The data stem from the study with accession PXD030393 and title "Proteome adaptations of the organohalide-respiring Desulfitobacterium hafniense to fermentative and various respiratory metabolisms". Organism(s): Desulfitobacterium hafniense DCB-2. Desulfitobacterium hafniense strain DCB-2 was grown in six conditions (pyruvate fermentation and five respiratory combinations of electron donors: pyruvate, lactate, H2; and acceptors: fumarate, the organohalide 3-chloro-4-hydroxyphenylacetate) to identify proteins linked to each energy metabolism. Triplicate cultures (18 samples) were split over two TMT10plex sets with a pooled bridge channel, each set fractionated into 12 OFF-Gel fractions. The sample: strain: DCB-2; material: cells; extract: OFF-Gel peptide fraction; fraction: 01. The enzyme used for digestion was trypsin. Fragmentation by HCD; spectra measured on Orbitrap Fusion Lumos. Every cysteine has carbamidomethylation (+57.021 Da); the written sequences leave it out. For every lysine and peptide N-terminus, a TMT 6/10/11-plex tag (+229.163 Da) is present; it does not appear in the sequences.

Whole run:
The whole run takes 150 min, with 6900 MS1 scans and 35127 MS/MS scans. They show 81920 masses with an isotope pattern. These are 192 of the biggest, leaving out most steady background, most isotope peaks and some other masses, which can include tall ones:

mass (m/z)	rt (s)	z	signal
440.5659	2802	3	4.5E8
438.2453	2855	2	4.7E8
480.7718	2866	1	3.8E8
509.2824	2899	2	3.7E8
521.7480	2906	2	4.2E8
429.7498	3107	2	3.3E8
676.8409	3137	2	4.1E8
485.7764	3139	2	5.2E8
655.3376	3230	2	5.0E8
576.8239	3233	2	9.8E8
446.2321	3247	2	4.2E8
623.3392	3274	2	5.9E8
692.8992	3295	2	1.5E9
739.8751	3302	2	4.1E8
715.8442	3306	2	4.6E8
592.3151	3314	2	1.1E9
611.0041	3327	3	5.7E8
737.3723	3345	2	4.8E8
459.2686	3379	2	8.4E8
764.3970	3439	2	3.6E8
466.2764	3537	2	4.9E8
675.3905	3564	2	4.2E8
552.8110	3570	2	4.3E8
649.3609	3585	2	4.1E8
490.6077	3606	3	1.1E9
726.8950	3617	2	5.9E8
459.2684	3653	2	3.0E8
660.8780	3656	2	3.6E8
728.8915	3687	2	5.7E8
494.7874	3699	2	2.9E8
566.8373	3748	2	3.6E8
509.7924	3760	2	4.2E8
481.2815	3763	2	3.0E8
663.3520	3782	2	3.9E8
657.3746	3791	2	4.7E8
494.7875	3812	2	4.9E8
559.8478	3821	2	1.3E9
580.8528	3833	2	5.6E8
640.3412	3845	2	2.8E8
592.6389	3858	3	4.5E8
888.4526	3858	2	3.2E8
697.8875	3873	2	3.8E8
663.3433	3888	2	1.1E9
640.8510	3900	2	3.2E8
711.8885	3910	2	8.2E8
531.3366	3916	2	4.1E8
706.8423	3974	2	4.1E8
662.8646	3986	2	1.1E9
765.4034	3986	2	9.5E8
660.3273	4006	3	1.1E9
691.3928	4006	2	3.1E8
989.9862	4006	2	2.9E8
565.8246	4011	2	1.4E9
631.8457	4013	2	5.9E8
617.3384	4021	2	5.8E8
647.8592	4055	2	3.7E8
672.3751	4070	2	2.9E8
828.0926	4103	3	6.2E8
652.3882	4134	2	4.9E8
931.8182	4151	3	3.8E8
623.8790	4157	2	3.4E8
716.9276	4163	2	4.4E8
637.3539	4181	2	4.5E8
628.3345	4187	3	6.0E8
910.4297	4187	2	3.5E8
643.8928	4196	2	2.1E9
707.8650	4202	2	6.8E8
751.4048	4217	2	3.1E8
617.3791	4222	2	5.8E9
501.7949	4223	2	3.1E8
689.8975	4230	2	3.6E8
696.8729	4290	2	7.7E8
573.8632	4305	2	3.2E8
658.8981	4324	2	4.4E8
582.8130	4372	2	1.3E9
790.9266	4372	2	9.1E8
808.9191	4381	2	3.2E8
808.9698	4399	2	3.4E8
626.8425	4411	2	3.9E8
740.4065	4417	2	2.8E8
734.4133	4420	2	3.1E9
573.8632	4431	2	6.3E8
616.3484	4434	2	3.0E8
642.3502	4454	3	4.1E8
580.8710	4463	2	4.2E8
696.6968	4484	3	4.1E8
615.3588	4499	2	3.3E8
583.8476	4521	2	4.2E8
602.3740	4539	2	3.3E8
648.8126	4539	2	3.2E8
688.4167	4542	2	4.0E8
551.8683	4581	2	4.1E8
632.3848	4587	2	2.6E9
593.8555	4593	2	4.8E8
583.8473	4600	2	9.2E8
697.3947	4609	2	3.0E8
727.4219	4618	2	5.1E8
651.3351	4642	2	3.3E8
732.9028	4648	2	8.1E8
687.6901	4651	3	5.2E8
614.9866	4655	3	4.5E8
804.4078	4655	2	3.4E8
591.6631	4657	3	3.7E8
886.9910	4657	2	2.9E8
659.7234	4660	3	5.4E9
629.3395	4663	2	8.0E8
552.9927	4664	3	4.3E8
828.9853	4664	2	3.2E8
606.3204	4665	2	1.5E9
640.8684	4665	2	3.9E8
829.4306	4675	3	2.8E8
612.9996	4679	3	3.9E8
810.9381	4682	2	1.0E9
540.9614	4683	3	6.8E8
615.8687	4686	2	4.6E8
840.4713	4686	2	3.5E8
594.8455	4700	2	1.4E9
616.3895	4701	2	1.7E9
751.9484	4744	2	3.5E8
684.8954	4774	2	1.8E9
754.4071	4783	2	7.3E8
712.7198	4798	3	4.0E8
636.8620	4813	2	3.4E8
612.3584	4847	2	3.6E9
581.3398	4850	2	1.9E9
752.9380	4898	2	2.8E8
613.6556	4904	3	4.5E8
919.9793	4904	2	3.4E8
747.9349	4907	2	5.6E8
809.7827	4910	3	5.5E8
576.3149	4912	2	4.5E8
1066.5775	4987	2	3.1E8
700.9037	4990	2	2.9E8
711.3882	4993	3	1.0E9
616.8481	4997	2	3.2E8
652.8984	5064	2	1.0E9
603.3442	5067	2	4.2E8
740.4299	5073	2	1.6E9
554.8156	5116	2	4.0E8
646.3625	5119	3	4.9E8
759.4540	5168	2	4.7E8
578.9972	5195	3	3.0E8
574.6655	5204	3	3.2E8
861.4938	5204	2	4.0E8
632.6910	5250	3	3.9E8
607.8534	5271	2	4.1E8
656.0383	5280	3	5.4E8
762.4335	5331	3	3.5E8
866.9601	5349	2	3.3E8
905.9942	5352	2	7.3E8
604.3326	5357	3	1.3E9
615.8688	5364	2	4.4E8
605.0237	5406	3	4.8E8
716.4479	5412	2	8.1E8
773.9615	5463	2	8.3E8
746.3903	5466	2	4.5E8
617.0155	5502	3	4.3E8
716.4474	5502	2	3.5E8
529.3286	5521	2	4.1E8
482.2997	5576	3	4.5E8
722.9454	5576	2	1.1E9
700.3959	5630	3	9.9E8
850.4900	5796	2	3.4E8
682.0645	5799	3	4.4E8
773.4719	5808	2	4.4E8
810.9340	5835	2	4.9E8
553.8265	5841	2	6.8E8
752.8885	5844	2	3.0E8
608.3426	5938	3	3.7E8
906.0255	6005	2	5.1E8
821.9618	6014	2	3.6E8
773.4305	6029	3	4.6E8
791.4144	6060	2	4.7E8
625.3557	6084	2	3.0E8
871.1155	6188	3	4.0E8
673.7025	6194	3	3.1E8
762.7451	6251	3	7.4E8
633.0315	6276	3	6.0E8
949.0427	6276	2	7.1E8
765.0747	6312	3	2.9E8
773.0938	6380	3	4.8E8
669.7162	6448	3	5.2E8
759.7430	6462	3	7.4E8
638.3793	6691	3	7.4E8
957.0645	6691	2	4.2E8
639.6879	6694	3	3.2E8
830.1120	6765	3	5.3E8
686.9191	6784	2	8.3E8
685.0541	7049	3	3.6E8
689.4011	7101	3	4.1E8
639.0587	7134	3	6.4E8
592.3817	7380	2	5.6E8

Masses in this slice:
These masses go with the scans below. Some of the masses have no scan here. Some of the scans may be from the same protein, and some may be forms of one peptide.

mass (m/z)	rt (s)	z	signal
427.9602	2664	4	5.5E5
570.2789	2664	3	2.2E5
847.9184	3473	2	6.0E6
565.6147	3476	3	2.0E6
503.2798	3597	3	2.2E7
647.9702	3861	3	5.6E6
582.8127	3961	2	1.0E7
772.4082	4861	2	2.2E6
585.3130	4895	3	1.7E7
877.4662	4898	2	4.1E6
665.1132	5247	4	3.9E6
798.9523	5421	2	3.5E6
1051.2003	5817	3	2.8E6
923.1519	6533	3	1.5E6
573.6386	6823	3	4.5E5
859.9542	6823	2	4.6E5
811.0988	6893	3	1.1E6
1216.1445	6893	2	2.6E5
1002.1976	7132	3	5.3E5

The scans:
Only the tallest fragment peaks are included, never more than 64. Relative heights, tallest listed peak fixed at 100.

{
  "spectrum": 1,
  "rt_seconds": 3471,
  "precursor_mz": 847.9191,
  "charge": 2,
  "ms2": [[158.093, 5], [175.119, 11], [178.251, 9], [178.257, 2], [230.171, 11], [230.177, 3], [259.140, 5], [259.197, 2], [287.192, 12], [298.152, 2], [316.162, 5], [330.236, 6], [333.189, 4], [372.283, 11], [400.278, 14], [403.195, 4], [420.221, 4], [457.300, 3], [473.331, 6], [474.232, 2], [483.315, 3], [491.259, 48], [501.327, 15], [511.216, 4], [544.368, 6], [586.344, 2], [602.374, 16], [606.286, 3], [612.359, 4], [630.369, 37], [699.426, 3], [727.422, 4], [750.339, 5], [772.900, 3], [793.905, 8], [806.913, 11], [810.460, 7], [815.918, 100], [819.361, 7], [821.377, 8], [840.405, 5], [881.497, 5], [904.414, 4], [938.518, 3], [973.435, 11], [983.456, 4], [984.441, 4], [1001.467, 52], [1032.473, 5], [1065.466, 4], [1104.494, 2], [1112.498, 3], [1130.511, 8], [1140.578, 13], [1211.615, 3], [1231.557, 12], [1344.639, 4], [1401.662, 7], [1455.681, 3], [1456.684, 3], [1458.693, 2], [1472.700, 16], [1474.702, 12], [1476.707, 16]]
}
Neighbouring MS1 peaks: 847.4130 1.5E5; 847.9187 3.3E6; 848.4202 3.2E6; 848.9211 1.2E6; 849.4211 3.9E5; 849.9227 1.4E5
Match: GLTEPM(+15.99)AGSDASGTR [high]
Protein: Acyl-CoA dehydrogenase domain protein (Dhaf_2863, B8FXG7)
Peaks accounted for: 158.093 is y1-NH3, 175.119 is y1, 230.171 is intact tag, 259.140 is y2-NH3, 259.197 is a1, 287.192 is b1, 316.162 is y3-NH3, 333.189 is y3, 372.283 is a2, 400.278 is b2, 403.195 is y4-NH3, 420.221 is y4, 473.331 is a3, 474.232 is y5-NH3, 483.315 is b3-H2O, 491.259 is y5, 501.327 is b3, 602.374 is a4, 606.286 is y6, 612.359 is b4-H2O, 630.369 is b4, 699.426 is a5, 727.422 is b5, 750.339 is y8, 810.460 is b6-CH4SO, 815.918 is p-CH4SO(2+), 821.377 is y9, 881.497 is b7-CH4SO, 904.414 is y10-CH4SO, 938.518 is b8-CH4SO, 1001.467 is y11-CH4SO, 1065.466 is y11, 1130.511 is y12-CH4SO, 1140.578 is b10-CH4SO, 1211.615 is b11-CH4SO, 1231.557 is y13-CH4SO, 1344.639 is b12-H2O, 1401.662 is b13-H2O

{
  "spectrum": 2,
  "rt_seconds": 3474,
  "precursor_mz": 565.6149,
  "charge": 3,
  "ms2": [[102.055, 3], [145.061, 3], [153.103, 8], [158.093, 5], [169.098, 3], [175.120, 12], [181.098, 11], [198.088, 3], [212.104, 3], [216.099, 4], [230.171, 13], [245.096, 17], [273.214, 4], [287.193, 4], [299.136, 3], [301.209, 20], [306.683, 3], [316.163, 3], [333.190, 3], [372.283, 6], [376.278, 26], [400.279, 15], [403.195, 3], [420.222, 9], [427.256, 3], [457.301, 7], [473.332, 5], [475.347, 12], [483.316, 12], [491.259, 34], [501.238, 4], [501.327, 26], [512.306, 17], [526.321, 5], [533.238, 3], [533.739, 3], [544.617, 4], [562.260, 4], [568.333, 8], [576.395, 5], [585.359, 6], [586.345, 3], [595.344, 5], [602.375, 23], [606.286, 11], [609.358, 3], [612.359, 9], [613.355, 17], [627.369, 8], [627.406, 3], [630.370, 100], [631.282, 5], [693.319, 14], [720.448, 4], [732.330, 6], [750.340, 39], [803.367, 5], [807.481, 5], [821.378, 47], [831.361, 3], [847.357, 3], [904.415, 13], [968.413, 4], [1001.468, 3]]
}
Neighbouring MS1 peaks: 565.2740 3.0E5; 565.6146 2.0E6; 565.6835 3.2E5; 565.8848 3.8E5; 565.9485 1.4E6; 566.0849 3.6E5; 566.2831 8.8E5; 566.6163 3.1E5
Same neutral mass as scan 1, at another charge and at about the same time. Shared peaks include that scan's b4, y1, y3, y4, y5, y6, y8 and y9.
Match: GLTEPM(+15.99)AGSDASGTR [fairly high] / GLTEP(+15.99)MAGSDASGTR [very low]
Protein: Acyl-CoA dehydrogenase domain protein (Dhaf_2863, B8FXG7)
Peaks accounted for (best match): 102.055 is imm E, 145.061 is GS internal, 158.093 is y1-NH3, 175.120 is y1, 198.088 is AGS-H2O internal, 216.099 is AGS internal, 230.171 is intact tag, 245.096 is PM(+15.99) internal, 287.193 is b1, 316.163 is y3-NH3, 333.190 is y3, 372.283 is a2, 400.279 is b2, 403.195 is y4-NH3, 420.222 is y4, 473.332 is a3, 483.316 is b3-H2O, 491.259 is y5, 501.238 is y11-CH4SO(2+), 501.327 is b3, 533.238 is y11(2+), 533.739 is y11(2+)+i, 602.375 is a4, 606.286 is y6, 612.359 is b4-H2O, 630.370 is b4, 693.319 is y7, 732.330 is y8-H2O, 750.340 is y8, 803.367 is y9-H2O, 821.378 is y9, 904.415 is y10-CH4SO, 968.413 is y10, 1001.468 is y11-CH4SO

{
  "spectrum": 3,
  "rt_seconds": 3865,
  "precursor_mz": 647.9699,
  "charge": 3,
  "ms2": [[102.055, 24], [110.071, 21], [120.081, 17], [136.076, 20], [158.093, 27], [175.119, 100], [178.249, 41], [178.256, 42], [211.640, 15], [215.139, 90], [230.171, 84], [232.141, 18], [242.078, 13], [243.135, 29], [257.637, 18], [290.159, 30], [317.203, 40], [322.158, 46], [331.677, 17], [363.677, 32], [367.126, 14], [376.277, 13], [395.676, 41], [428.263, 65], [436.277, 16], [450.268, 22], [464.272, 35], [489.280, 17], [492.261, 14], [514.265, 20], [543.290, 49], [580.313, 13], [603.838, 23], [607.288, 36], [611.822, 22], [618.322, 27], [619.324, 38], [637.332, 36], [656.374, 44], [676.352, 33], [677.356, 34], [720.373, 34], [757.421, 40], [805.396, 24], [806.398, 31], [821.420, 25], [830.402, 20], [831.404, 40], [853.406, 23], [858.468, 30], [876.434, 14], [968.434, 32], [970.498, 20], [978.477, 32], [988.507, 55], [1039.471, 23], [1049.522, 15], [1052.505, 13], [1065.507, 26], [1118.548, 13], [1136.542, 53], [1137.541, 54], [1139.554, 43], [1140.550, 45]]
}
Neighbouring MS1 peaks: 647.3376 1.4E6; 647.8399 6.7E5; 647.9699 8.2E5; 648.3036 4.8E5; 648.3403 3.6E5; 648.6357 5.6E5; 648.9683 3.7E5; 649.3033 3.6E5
Match: M(+15.99)HEM(+15.99)LADTDGYLER [high]
Protein: Transcriptional regulator, MerR family (Dhaf_2524, B8FUD7)
Peaks accounted for: 102.055 is imm E, 110.071 is imm H, 136.076 is imm Y, 158.093 is y1-NH3, 175.119 is y1, 230.171 is intact tag, 257.637 is b2(2+), 322.158 is b3(2+), 395.676 is b4(2+), 450.268 is b2-CH4SO, 514.265 is b2, 580.313 is y4, 619.324 is y5-H2O, 637.332 is y5, 853.406 is y7, 968.434 is y8, 1039.471 is y9
Another precursor seems to contribute: SFPDEATAAR [z=2] - 464.272 is b2, 489.280 is y5, 618.322 is y6, 676.352 is b4, 805.396 is b5, 830.402 is y8, 876.434 is b6

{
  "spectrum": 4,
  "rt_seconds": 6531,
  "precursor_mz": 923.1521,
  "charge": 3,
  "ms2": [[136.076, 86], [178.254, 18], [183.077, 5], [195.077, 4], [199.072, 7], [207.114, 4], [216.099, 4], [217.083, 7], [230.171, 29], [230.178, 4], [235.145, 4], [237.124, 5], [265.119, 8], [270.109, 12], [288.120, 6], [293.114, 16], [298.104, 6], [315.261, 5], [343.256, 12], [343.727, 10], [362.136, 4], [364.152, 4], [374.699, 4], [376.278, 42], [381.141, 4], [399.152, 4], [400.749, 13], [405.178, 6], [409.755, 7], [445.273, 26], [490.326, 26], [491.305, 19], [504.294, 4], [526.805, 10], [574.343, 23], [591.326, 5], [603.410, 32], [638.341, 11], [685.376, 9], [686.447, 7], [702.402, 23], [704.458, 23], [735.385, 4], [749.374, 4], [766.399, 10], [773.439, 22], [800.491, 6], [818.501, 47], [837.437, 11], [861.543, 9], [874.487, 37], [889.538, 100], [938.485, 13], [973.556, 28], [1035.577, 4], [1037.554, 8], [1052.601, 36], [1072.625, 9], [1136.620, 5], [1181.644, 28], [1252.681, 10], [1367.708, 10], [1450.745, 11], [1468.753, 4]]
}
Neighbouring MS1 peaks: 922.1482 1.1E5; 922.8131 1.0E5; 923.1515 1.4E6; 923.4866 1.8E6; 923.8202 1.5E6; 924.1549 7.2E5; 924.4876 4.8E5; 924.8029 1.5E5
Match: IFITNAYEADTYVVTAQM(+15.99)DK [high]
Protein: Acyl-CoA dehydrogenase domain protein (Dhaf_2863, B8FXG7)
Peaks accounted for: 136.076 is imm Y, 199.072 is DT-H2O internal, 216.099 is TN internal, 217.083 is DT internal, 230.171 is intact tag, 237.124 is TY-CO internal, 265.119 is TY internal, 270.109 is ADT-H2O internal, 288.120 is ADT internal, 293.114 is YE internal, 315.261 is a1, 343.256 is b1, 364.152 is AYE internal, 374.699 is y4-H2O(2+), 376.278 is y1, 490.326 is b2, 491.305 is y2, 574.343 is y3-CH4SO, 603.410 is b3, 638.341 is y3, 686.447 is b4-H2O, 702.402 is y4-CH4SO, 704.458 is b4, 749.374 is y4-NH3, 766.399 is y4, 773.439 is y5-CH4SO, 800.491 is b5-H2O, 818.501 is b5, 837.437 is y5, 861.543 is a6, 874.487 is y6-CH4SO, 889.538 is b6, 938.485 is y6, 973.556 is y7-CH4SO, 1035.577 is b7-NH3, 1037.554 is y7, 1052.601 is b7, 1072.625 is y8-CH4SO, 1136.620 is y8, 1181.644 is b8, 1252.681 is b9, 1367.708 is b10, 1450.745 is b11-H2O, 1468.753 is b11

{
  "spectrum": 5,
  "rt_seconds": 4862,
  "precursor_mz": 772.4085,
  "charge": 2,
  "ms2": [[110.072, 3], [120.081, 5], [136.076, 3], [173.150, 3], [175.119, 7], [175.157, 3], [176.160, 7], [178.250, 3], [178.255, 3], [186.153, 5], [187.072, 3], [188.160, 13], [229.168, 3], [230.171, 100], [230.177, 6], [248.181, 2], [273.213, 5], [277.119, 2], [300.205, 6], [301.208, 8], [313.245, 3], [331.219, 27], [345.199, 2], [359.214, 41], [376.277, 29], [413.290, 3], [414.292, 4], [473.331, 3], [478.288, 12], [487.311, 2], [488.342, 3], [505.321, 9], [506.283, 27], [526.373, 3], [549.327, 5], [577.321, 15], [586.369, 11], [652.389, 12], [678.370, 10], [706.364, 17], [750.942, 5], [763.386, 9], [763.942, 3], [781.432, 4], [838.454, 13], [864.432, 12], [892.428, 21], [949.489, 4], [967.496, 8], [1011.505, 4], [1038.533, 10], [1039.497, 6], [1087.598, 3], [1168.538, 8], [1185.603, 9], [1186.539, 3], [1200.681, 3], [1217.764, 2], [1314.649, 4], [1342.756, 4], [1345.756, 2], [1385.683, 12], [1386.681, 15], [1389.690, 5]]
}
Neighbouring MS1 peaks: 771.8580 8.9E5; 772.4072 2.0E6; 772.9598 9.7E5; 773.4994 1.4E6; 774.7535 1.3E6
Match: EFAEGEFEK [high]
Protein: Cell filamentation protein Fic (Dhaf_1490, B8FP17)
Peaks accounted for: 120.081 is imm F, 187.072 is EG internal, 230.171 is intact tag, 277.119 is EF internal, 331.219 is a1, 359.214 is b1, 376.277 is y1, 478.288 is a2, 487.311 is y2-H2O, 505.321 is y2, 506.283 is b2, 549.327 is a3, 577.321 is b3, 652.389 is y3, 678.370 is a4, 706.364 is b4, 763.386 is b5, 781.432 is y4, 838.454 is y5, 864.432 is a6, 892.428 is b6, 949.489 is y6-H2O, 967.496 is y6, 1011.505 is a7, 1038.533 is y7, 1039.497 is b7, 1168.538 is b8, 1185.603 is y8

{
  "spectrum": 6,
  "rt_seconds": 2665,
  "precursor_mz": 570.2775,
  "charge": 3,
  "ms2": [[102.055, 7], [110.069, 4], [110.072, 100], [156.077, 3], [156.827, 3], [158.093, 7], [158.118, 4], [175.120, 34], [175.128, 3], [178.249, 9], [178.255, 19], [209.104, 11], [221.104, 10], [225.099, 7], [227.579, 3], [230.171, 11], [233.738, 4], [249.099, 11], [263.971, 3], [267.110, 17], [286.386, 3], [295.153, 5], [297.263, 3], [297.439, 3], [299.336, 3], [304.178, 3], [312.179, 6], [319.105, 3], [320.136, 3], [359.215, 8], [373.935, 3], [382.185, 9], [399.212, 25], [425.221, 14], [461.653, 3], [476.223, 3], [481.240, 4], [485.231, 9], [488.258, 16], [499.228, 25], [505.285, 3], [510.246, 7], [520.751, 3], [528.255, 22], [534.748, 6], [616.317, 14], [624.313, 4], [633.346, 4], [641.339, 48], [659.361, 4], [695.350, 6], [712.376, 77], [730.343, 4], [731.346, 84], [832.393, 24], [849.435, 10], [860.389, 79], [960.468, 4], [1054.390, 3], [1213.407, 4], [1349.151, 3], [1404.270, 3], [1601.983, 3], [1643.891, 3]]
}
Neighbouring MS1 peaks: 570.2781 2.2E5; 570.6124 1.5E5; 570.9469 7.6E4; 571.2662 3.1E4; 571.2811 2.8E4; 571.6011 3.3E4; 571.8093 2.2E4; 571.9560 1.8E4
Match: EEQDEHALESHR [high]
Protein: Acetyl-CoA acetyltransferase (Dhaf_3545, B8FQA2)
Peaks accounted for: 102.055 is imm E, 110.072 is imm H, 158.093 is y1-NH3, 175.120 is y1, 209.104 is HA internal, 225.099 is SH internal, 230.171 is intact tag, 249.099 is EH-H2O internal, 267.110 is EH internal, 295.153 is y2-NH3, 312.179 is y2, 359.215 is b1, 382.185 is y3-NH3, 399.212 is y3, 425.221 is y7(2+), 488.258 is b2, 499.228 is b6(2+), 510.246 is y4-H2O, 528.255 is y4, 534.748 is b7(2+), 616.317 is b3, 624.313 is y5-NH3, 641.339 is y5, 695.350 is y6-NH3, 712.376 is y6, 731.346 is b4, 832.393 is a5, 849.435 is y7, 860.389 is b5, 960.468 is y8-H2O

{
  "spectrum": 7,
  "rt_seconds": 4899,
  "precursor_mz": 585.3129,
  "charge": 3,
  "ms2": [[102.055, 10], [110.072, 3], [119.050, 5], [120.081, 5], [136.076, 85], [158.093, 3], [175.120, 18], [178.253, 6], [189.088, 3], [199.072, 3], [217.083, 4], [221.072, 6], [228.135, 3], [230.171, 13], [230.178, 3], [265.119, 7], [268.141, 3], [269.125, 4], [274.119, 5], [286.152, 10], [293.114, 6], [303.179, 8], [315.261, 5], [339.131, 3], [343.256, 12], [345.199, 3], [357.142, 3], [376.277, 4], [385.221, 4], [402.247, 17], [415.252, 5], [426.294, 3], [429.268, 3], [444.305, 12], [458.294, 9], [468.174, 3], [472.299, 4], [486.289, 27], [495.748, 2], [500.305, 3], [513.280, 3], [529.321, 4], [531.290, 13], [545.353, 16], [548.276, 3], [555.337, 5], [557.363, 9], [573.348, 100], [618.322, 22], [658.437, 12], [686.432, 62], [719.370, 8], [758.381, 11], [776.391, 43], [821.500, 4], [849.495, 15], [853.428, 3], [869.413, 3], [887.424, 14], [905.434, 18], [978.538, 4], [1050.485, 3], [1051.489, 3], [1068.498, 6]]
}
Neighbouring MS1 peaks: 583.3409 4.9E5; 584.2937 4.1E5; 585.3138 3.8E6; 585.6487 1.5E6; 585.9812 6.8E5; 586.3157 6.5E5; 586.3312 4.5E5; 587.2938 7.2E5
Match: ITEIYEGTSEVQR [high]
Protein: Acyl-CoA dehydrogenase domain protein (Dhaf_2863, B8FXG7)
Peaks accounted for: 102.055 is imm E, 136.076 is imm Y, 158.093 is y1-NH3, 175.120 is y1, 189.088 is TS internal, 199.072 is SE-H2O internal, 217.083 is SE internal, 228.135 is VQ internal, 230.171 is intact tag, 265.119 is YE-CO internal, 286.152 is y2-NH3, 293.114 is YE internal, 303.179 is y2, 315.261 is a1, 343.256 is b1, 385.221 is y3-NH3, 402.247 is y3, 426.294 is b2-H2O, 444.305 is b2, 513.280 is y4-H2O, 531.290 is y4, 545.353 is a3, 555.337 is b3-H2O, 573.348 is b3, 618.322 is y5, 658.437 is a4, 686.432 is b4, 719.370 is y6, 758.381 is y7-H2O, 776.391 is y7, 821.500 is a5, 849.495 is b5, 887.424 is y8-H2O, 905.434 is y8, 978.538 is b6, 1050.485 is y9-H2O, 1051.489 is y9-H2O+i, 1068.498 is y9

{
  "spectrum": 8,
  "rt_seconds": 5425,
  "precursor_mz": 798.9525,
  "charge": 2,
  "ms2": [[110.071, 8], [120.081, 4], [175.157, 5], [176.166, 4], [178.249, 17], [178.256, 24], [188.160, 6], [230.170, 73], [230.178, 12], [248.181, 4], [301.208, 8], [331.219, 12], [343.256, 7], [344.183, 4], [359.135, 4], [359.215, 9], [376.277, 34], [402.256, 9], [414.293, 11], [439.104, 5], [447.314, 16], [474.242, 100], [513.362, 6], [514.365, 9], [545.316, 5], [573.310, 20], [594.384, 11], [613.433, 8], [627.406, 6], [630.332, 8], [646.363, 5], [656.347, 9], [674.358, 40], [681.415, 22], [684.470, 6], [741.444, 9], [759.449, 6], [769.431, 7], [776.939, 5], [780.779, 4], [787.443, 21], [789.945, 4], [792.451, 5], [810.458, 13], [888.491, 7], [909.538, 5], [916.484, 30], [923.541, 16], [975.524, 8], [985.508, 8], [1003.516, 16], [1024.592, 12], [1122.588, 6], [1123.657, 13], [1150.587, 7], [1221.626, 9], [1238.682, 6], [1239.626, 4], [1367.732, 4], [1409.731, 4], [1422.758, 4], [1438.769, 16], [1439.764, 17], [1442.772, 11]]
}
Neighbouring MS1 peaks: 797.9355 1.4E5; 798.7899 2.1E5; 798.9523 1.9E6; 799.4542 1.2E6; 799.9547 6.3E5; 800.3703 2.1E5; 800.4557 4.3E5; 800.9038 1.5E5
Match: EDVTLESFAK [high]
Protein: Acetyl-CoA acetyltransferase (Dhaf_3545, B8FQA2)
Peaks accounted for: 120.081 is imm F, 230.170 is intact tag, 331.219 is a1, 344.183 is TLE internal, 359.215 is b1, 376.277 is y1, 447.314 is y2, 474.242 is b2, 545.316 is a3, 573.310 is b3, 594.384 is y3, 646.363 is a4, 656.347 is b4-H2O, 674.358 is b4, 681.415 is y4, 759.449 is a5, 769.431 is b5-H2O, 787.443 is b5, 789.945 is p-H2O(2+), 792.451 is y5-H2O, 810.458 is y5, 888.491 is a6, 916.484 is b6, 923.541 is y6, 975.524 is a7, 985.508 is b7-H2O, 1003.516 is b7, 1024.592 is y7, 1122.588 is a8, 1123.657 is y8, 1150.587 is b8, 1221.626 is b9, 1238.682 is y9

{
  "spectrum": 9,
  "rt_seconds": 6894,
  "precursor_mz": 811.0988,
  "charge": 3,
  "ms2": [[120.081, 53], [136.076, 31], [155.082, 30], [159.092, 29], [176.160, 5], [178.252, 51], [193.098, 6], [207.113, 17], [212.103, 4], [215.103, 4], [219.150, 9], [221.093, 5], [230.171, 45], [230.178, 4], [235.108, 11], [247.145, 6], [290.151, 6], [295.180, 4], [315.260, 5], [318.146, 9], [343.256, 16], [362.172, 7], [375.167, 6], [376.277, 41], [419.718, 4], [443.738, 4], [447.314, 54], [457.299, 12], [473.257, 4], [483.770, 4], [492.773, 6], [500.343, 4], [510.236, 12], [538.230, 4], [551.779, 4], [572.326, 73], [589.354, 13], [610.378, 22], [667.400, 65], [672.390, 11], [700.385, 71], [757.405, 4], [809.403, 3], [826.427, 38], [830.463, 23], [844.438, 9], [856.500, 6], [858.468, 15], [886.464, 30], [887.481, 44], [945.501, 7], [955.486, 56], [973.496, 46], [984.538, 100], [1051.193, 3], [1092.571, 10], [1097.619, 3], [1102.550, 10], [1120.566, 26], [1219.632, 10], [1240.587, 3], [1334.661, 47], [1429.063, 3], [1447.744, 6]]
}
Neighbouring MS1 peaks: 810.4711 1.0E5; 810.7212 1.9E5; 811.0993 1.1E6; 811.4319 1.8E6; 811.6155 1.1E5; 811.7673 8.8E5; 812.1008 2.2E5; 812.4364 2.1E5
Match: INDQWSFVDLPGYGYAK [high]
Protein: Probable GTP-binding protein EngB (engB, B8FVH0)
Peaks accounted for: 120.081 is imm F, 136.076 is imm Y, 155.082 is PG internal, 159.092 is imm W, 193.098 is GY-CO internal, 207.113 is SF-CO internal, 215.103 is VD internal, 219.150 is FV-CO internal, 221.093 is GY internal, 230.171 is intact tag, 235.108 is SF internal, 247.145 is FV internal, 315.260 is a1, 318.146 is PGY internal, 343.256 is b1, 362.172 is FVD internal, 375.167 is PGYG internal, 376.277 is y1, 447.314 is y2, 457.299 is b2, 492.773 is y7(2+), 538.230 is PGYGY internal, 572.326 is b3, 610.378 is y3, 667.400 is y4, 672.390 is a4, 700.385 is b4, 830.463 is y5, 858.468 is a5, 886.464 is b5, 887.481 is y6, 945.501 is a6, 955.486 is b6-H2O, 973.496 is b6, 984.538 is y7, 1092.571 is a7, 1097.619 is y8, 1102.550 is b7-H2O, 1120.566 is b7, 1219.632 is b8, 1334.661 is b9, 1447.744 is b10

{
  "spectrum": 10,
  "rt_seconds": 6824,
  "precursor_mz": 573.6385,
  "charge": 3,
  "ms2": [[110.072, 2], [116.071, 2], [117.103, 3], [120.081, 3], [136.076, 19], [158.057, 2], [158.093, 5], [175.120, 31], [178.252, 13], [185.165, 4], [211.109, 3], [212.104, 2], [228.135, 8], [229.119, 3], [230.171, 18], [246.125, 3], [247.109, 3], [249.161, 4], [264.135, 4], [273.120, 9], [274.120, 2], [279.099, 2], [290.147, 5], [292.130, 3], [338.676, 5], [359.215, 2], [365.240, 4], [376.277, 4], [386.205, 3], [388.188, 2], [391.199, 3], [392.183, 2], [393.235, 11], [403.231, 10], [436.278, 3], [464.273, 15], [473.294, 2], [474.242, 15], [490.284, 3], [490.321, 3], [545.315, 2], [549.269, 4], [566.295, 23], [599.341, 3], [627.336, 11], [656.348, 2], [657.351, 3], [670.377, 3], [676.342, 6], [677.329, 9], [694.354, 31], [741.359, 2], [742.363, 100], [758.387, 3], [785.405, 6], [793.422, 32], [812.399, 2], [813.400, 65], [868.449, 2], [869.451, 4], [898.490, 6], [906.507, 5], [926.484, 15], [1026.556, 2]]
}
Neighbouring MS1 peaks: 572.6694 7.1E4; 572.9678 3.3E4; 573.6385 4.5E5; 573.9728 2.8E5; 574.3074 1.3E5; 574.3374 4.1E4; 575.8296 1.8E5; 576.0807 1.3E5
Match: YAYDAIVQYLDR [high]
Protein: Transcriptional regulator, MerR family (Dhaf_2524, B8FUD7)
Peaks accounted for: 136.076 is imm Y, 158.093 is y1-NH3, 175.120 is y1, 228.135 is VQ internal, 229.119 is LD internal, 230.171 is intact tag, 264.135 is QY-CO internal, 273.120 is y2-NH3, 279.099 is YD internal, 290.147 is y2, 292.130 is QY internal, 338.676 is y5-H2O(2+), 365.240 is a1, 386.205 is y3-NH3, 391.199 is VQY internal, 392.183 is YLD internal, 393.235 is b1, 403.231 is y3, 436.278 is a2, 464.273 is b2, 549.269 is y4-NH3, 566.295 is y4, 599.341 is a3, 627.336 is b3, 676.342 is y5-H2O, 677.329 is y5-NH3, 694.354 is y5, 742.363 is b4, 785.405 is a5, 793.422 is y6, 813.400 is b5, 898.490 is a6, 906.507 is y7, 926.484 is b6

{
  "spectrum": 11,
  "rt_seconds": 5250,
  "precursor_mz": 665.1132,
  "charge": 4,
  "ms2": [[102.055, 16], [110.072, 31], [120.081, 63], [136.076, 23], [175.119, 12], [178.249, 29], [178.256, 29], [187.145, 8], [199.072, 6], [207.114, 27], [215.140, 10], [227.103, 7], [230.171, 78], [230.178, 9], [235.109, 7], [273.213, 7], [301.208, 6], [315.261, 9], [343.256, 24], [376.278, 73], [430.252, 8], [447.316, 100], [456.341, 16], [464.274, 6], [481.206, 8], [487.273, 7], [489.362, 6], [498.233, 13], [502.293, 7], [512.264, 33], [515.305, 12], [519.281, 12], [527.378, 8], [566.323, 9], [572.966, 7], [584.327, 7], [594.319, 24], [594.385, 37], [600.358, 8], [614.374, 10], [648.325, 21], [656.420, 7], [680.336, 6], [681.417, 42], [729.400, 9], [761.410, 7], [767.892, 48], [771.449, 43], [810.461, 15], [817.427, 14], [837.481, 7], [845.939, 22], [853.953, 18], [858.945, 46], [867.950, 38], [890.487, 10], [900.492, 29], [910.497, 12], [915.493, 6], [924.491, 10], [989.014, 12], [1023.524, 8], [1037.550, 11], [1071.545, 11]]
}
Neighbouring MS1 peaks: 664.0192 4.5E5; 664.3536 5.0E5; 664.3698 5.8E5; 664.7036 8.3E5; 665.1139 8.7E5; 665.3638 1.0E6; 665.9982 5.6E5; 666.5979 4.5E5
Against scan 8, this peptide measures about 1060.53 Da heavier. The peaks in common include that scan's y1, y2, y3, y4 and y5.
Match: LIAEDEHPREDVTLESFAK [high]
Protein: Acetyl-CoA acetyltransferase (Dhaf_3545, B8FQA2)
Peaks accounted for: 102.055 is imm E, 110.072 is imm H, 120.081 is imm F, 187.145 is TL-CO internal, 207.114 is SF-CO internal, 215.140 is TL internal, 230.171 is intact tag, 235.109 is SF internal, 315.261 is a1, 343.256 is b1, 376.278 is y1, 447.316 is y2, 456.341 is b2, 498.233 is PRED internal, 512.264 is b11(3+), 519.281 is b7(2+), 527.378 is b3, 594.385 is y3, 656.420 is b4, 681.417 is y4, 767.892 is b11(2+), 771.449 is b5, 810.461 is y5, 817.427 is b12(2+), 858.945 is b13-H2O(2+), 867.950 is b13(2+), 900.492 is b6, 915.493 is b14-H2O(2+), 924.491 is b14(2+), 989.014 is b15(2+), 1023.524 is b16-H2O(2+), 1037.550 is b7

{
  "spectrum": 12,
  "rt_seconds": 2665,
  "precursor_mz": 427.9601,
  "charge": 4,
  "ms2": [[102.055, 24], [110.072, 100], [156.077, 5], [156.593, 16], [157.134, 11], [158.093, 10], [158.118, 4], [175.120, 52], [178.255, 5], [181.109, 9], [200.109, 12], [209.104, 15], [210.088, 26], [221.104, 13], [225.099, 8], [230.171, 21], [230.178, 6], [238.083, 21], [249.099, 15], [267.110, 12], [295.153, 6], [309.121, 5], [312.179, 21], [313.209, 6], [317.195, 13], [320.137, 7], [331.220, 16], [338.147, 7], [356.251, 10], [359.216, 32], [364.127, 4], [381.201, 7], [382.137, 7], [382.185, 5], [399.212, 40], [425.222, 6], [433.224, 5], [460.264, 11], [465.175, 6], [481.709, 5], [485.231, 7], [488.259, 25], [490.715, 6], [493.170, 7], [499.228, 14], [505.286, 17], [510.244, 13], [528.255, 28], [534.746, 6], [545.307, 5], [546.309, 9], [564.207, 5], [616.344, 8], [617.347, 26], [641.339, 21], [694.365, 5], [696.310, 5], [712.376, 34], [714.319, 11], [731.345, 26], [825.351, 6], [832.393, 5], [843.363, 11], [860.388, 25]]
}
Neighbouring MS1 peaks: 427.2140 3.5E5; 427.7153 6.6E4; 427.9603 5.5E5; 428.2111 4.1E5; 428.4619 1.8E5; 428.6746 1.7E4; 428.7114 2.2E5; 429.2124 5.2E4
The same neutral mass as scan 6, in a different charge state and at about the same time. The peaks in common include that scan's b7(2+), y1, y2, y3, y4, y5, y6 and y7(2+).
Match: EEQDEHALESHR [high]
Protein: Acetyl-CoA acetyltransferase (Dhaf_3545, B8FQA2)
Peaks accounted for: 102.055 is imm E, 110.072 is imm H, 156.593 is y2(2+), 158.093 is y1-NH3, 175.120 is y1, 181.109 is HA-CO internal, 200.109 is y3(2+), 209.104 is HA internal, 225.099 is SH internal, 230.171 is intact tag, 249.099 is EH-H2O internal, 267.110 is EH internal, 295.153 is y2-NH3, 312.179 is y2, 320.137 is EHA-H2O internal, 331.220 is a1, 338.147 is EHA internal, 359.216 is b1, 364.127 is DEH-H2O internal, 381.201 is y3-H2O, 382.137 is DEH internal, 382.185 is y3-NH3, 399.212 is y3, 425.222 is y7(2+), 460.264 is a2, 488.259 is b2, 490.715 is b6-NH3(2+), 499.228 is b6(2+), 510.244 is y4-H2O, 528.255 is y4, 534.746 is b7(2+), 641.339 is y5, 694.365 is y6-H2O, 712.376 is y6, 714.319 is b4-NH3, 731.345 is b4, 832.393 is a5, 843.363 is b5-NH3, 860.388 is b5

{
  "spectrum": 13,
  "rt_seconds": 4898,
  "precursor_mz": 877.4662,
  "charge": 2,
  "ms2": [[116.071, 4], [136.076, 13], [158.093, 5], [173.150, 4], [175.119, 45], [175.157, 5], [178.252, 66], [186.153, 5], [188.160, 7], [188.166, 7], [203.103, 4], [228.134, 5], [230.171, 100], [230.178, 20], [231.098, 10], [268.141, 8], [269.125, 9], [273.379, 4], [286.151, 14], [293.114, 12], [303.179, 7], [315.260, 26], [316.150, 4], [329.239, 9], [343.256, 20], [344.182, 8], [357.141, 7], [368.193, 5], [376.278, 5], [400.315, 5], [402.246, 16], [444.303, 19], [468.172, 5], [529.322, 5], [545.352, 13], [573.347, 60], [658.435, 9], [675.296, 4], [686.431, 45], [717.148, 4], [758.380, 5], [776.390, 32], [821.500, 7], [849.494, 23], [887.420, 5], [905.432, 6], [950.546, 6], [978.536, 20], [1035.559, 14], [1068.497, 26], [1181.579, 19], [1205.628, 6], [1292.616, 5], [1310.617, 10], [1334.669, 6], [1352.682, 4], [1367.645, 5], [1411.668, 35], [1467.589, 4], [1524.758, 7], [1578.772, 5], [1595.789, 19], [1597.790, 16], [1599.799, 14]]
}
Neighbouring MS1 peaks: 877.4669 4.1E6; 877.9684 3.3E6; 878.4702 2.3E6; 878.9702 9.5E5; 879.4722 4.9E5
The same neutral mass as scan 7, at another charge and at about the same time. The peaks in common include that scan's b5, b6, y1, y2, y3, y7, y8 and y9.
Match: ITEIYEGTSEVQR [high]
Protein: Acyl-CoA dehydrogenase domain protein (Dhaf_2863, B8FXG7)
Peaks accounted for: 136.076 is imm Y, 158.093 is y1-NH3, 175.119 is y1, 203.103 is TE-CO internal, 228.134 is VQ internal, 230.171 is intact tag, 231.098 is TE internal, 286.151 is y2-NH3, 293.114 is YE internal, 303.179 is y2, 315.260 is a1, 316.150 is SEV internal, 343.256 is b1, 344.182 is TEI internal, 402.246 is y3, 444.303 is b2, 545.352 is a3, 573.347 is b3, 658.435 is a4, 686.431 is b4, 758.380 is y7-H2O, 776.390 is y7, 821.500 is a5, 849.494 is b5, 887.420 is y8-H2O, 905.432 is y8, 950.546 is a6, 978.536 is b6, 1035.559 is b7, 1068.497 is y9, 1181.579 is y10, 1205.628 is b9-H2O, 1292.616 is y11-H2O, 1310.617 is y11, 1334.669 is b10-H2O, 1352.682 is b10, 1411.668 is y12

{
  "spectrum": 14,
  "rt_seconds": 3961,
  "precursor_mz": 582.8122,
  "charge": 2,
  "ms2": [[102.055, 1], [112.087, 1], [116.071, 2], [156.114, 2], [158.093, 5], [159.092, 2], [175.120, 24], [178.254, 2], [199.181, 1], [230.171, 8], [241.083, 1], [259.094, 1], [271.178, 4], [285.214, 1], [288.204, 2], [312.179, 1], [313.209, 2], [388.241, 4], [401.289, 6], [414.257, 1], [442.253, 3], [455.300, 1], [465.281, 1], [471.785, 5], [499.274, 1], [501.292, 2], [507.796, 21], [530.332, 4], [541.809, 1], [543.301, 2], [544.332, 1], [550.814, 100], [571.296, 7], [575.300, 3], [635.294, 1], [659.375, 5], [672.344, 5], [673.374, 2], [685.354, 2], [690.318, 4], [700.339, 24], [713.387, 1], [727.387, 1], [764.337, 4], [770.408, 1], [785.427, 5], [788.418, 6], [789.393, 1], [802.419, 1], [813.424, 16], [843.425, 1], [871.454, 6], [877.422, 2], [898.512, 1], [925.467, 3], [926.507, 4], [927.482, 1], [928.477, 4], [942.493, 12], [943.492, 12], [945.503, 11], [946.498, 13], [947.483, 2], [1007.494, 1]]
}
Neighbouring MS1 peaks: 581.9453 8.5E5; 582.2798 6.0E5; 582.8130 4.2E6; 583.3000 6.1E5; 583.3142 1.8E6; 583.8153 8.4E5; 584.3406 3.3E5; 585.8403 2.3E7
Match: M(+15.99)EEELLR [high]
Protein: Uncharacterized protein (Dhaf_0076, B8FY40)
Peaks accounted for: 102.055 is imm E, 112.087 is imm R-NH3, 158.093 is y1-NH3, 175.120 is y1, 230.171 is intact tag, 271.178 is y2-NH3, 288.204 is y2, 401.289 is y3, 442.253 is b2-CH4SO, 530.332 is y4, 550.814 is p-CH4SO(2+), 571.296 is b3-CH4SO, 635.294 is b3, 659.375 is y5, 700.339 is b4-CH4SO, 764.337 is b4, 770.408 is y6-H2O, 788.418 is y6, 813.424 is b5-CH4SO, 877.422 is b5, 926.507 is b6-CH4SO

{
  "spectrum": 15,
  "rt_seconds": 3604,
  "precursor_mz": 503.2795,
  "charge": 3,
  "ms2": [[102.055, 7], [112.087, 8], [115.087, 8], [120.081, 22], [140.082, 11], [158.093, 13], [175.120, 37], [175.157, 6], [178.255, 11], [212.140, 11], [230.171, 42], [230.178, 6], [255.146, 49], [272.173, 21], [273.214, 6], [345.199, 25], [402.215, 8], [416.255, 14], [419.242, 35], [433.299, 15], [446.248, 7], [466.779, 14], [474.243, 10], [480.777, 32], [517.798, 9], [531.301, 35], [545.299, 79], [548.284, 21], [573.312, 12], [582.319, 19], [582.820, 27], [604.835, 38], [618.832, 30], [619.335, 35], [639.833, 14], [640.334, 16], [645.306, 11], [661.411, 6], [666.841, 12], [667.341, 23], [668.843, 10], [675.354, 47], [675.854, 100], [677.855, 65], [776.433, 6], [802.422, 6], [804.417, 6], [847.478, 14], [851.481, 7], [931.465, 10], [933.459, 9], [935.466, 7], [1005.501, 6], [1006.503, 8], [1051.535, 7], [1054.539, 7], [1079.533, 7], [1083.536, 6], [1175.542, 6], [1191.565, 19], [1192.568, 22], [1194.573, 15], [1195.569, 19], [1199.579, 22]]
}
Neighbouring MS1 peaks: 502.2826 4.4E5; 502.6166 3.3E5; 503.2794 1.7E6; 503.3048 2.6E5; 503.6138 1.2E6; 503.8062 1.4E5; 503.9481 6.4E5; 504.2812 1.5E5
Match: DEKEEFPR [high]
Protein: Acyl-CoA dehydrogenase domain protein (Dhaf_2863, B8FXG7)
Peaks accounted for: 102.055 is imm E, 112.087 is imm R-NH3, 120.081 is imm F, 158.093 is y1-NH3, 175.120 is y1, 230.171 is intact tag, 255.146 is y2-NH3, 272.173 is y2, 345.199 is b1, 402.215 is y3-NH3, 416.255 is b3(2+), 419.242 is y3, 446.248 is a2, 474.243 is b2, 480.777 is b4(2+), 517.798 is y6(2+), 545.299 is b5(2+), 548.284 is y4, 573.312 is y7-H2O(2+), 582.319 is y7(2+), 582.820 is y7(2+)+i, 618.832 is b6(2+), 619.335 is b6(2+)+i

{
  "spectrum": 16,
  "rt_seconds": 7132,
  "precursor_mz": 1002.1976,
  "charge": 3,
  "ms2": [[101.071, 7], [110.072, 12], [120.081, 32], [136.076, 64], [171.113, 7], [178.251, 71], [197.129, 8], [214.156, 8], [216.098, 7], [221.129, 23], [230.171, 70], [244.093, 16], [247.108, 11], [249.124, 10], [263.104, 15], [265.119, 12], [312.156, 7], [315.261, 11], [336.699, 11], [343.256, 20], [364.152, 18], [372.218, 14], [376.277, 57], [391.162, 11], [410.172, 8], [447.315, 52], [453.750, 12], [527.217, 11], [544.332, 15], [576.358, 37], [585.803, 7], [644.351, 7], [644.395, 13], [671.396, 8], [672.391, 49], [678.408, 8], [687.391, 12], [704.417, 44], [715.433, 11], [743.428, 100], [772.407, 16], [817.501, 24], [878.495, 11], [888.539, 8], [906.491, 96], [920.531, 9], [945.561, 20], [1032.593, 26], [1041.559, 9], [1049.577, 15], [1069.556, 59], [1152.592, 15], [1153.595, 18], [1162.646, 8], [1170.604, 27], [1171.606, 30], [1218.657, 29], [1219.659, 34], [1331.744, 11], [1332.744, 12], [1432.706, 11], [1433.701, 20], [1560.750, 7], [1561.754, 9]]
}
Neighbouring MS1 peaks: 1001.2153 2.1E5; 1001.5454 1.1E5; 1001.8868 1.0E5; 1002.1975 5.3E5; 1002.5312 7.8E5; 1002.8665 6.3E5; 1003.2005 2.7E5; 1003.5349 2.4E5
Match: ISNQAYYTFDQIIGESGALQEAK [high]
Protein: Sigma54 specific transcriptional regulator, Fis family (Dhaf_0306, B8G0V4)
Peaks accounted for: 101.071 is imm Q, 120.081 is imm F, 136.076 is imm Y, 171.113 is IG internal, 216.098 is SGA internal, 221.129 is TF-CO internal, 230.171 is intact tag, 244.093 is DQ internal, 247.108 is YT-H2O internal, 249.124 is TF internal, 263.104 is FD internal, 265.119 is YT internal, 315.261 is a1, 343.256 is b1, 364.152 is TFD internal, 376.277 is y1, 391.162 is FDQ internal, 447.315 is y2, 527.217 is YTFD internal, 544.332 is b3, 576.358 is y3, 644.395 is a4, 672.391 is b4, 687.391 is y4-NH3, 704.417 is y4, 715.433 is a5, 743.428 is b5, 817.501 is y5, 878.495 is a6, 888.539 is y6, 906.491 is b6, 945.561 is y7, 1032.593 is y8, 1041.559 is a7, 1069.556 is b7, 1152.592 is b8-H2O, 1153.595 is b8-H2O+i, 1170.604 is b8, 1171.606 is b8+i, 1218.657 is y10, 1219.659 is y10+i, 1331.744 is y11, 1332.744 is y11+i, 1432.706 is b10, 1560.750 is b11, 1561.754 is b11+i

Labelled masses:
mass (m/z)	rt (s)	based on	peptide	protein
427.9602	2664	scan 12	EEQDEHALESHR	Acetyl-CoA acetyltransferase (B8FQA2)
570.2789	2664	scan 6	EEQDEHALESHR	Acetyl-CoA acetyltransferase (B8FQA2)
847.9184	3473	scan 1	GLTEPM(+15.99)AGSDASGTR	Acyl-CoA dehydrogenase domain protein (B8FXG7)
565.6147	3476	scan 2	GLTEPM(+15.99)AGSDASGTR (site uncertain)	Acyl-CoA dehydrogenase domain protein (B8FXG7)
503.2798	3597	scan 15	DEKEEFPR	Acyl-CoA dehydrogenase domain protein (B8FXG7)
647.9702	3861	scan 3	M(+15.99)HEM(+15.99)LADTDGYLER	Transcriptional regulator, MerR family (B8FUD7)
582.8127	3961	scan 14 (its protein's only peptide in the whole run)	M(+15.99)EEELLR	Uncharacterized protein (B8FY40) (rests on one peptide)
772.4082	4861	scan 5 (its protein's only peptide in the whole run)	EFAEGEFEK	Cell filamentation protein Fic (B8FP17) (rests on one peptide)
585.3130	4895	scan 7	ITEIYEGTSEVQR	Acyl-CoA dehydrogenase domain protein (B8FXG7)
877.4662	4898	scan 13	ITEIYEGTSEVQR	Acyl-CoA dehydrogenase domain protein (B8FXG7)
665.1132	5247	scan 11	LIAEDEHPREDVTLESFAK	Acetyl-CoA acetyltransferase (B8FQA2)
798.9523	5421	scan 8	EDVTLESFAK	Acetyl-CoA acetyltransferase (B8FQA2)
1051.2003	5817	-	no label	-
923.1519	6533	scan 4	IFITNAYEADTYVVTAQM(+15.99)DK	Acyl-CoA dehydrogenase domain protein (B8FXG7)
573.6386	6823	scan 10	YAYDAIVQYLDR	Transcriptional regulator, MerR family (B8FUD7)
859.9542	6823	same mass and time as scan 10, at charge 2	YAYDAIVQYLDR	Transcriptional regulator, MerR family (B8FUD7)
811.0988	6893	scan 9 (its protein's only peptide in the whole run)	INDQWSFVDLPGYGYAK	engB (rests on one peptide)
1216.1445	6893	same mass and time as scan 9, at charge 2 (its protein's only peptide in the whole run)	INDQWSFVDLPGYGYAK	engB (rests on one peptide)
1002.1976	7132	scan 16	ISNQAYYTFDQIIGESGALQEAK	Sigma54 specific transcriptional regulator, Fis family (B8G0V4)

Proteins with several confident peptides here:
- Scans 1, 2, 4, 7, 13 and 15: 4 peptides of Acyl-CoA dehydrogenase domain protein (Dhaf_2863, B8FXG7). These scans cover residues 32-39, 124-138, 155-174 and 358-370 of its 380 residues.
- Scans 3 and 10: 2 peptides of Transcriptional regulator, MerR family (Dhaf_2524, B8FUD7). These scans cover residues 157-168 and 204-217 of its 298 residues.
- Scans 6, 8, 11 and 12: 3 peptides of Acetyl-CoA acetyltransferase (Dhaf_3545, B8FQA2). These scans cover residues 173-184 and 212-230 of its 393 residues.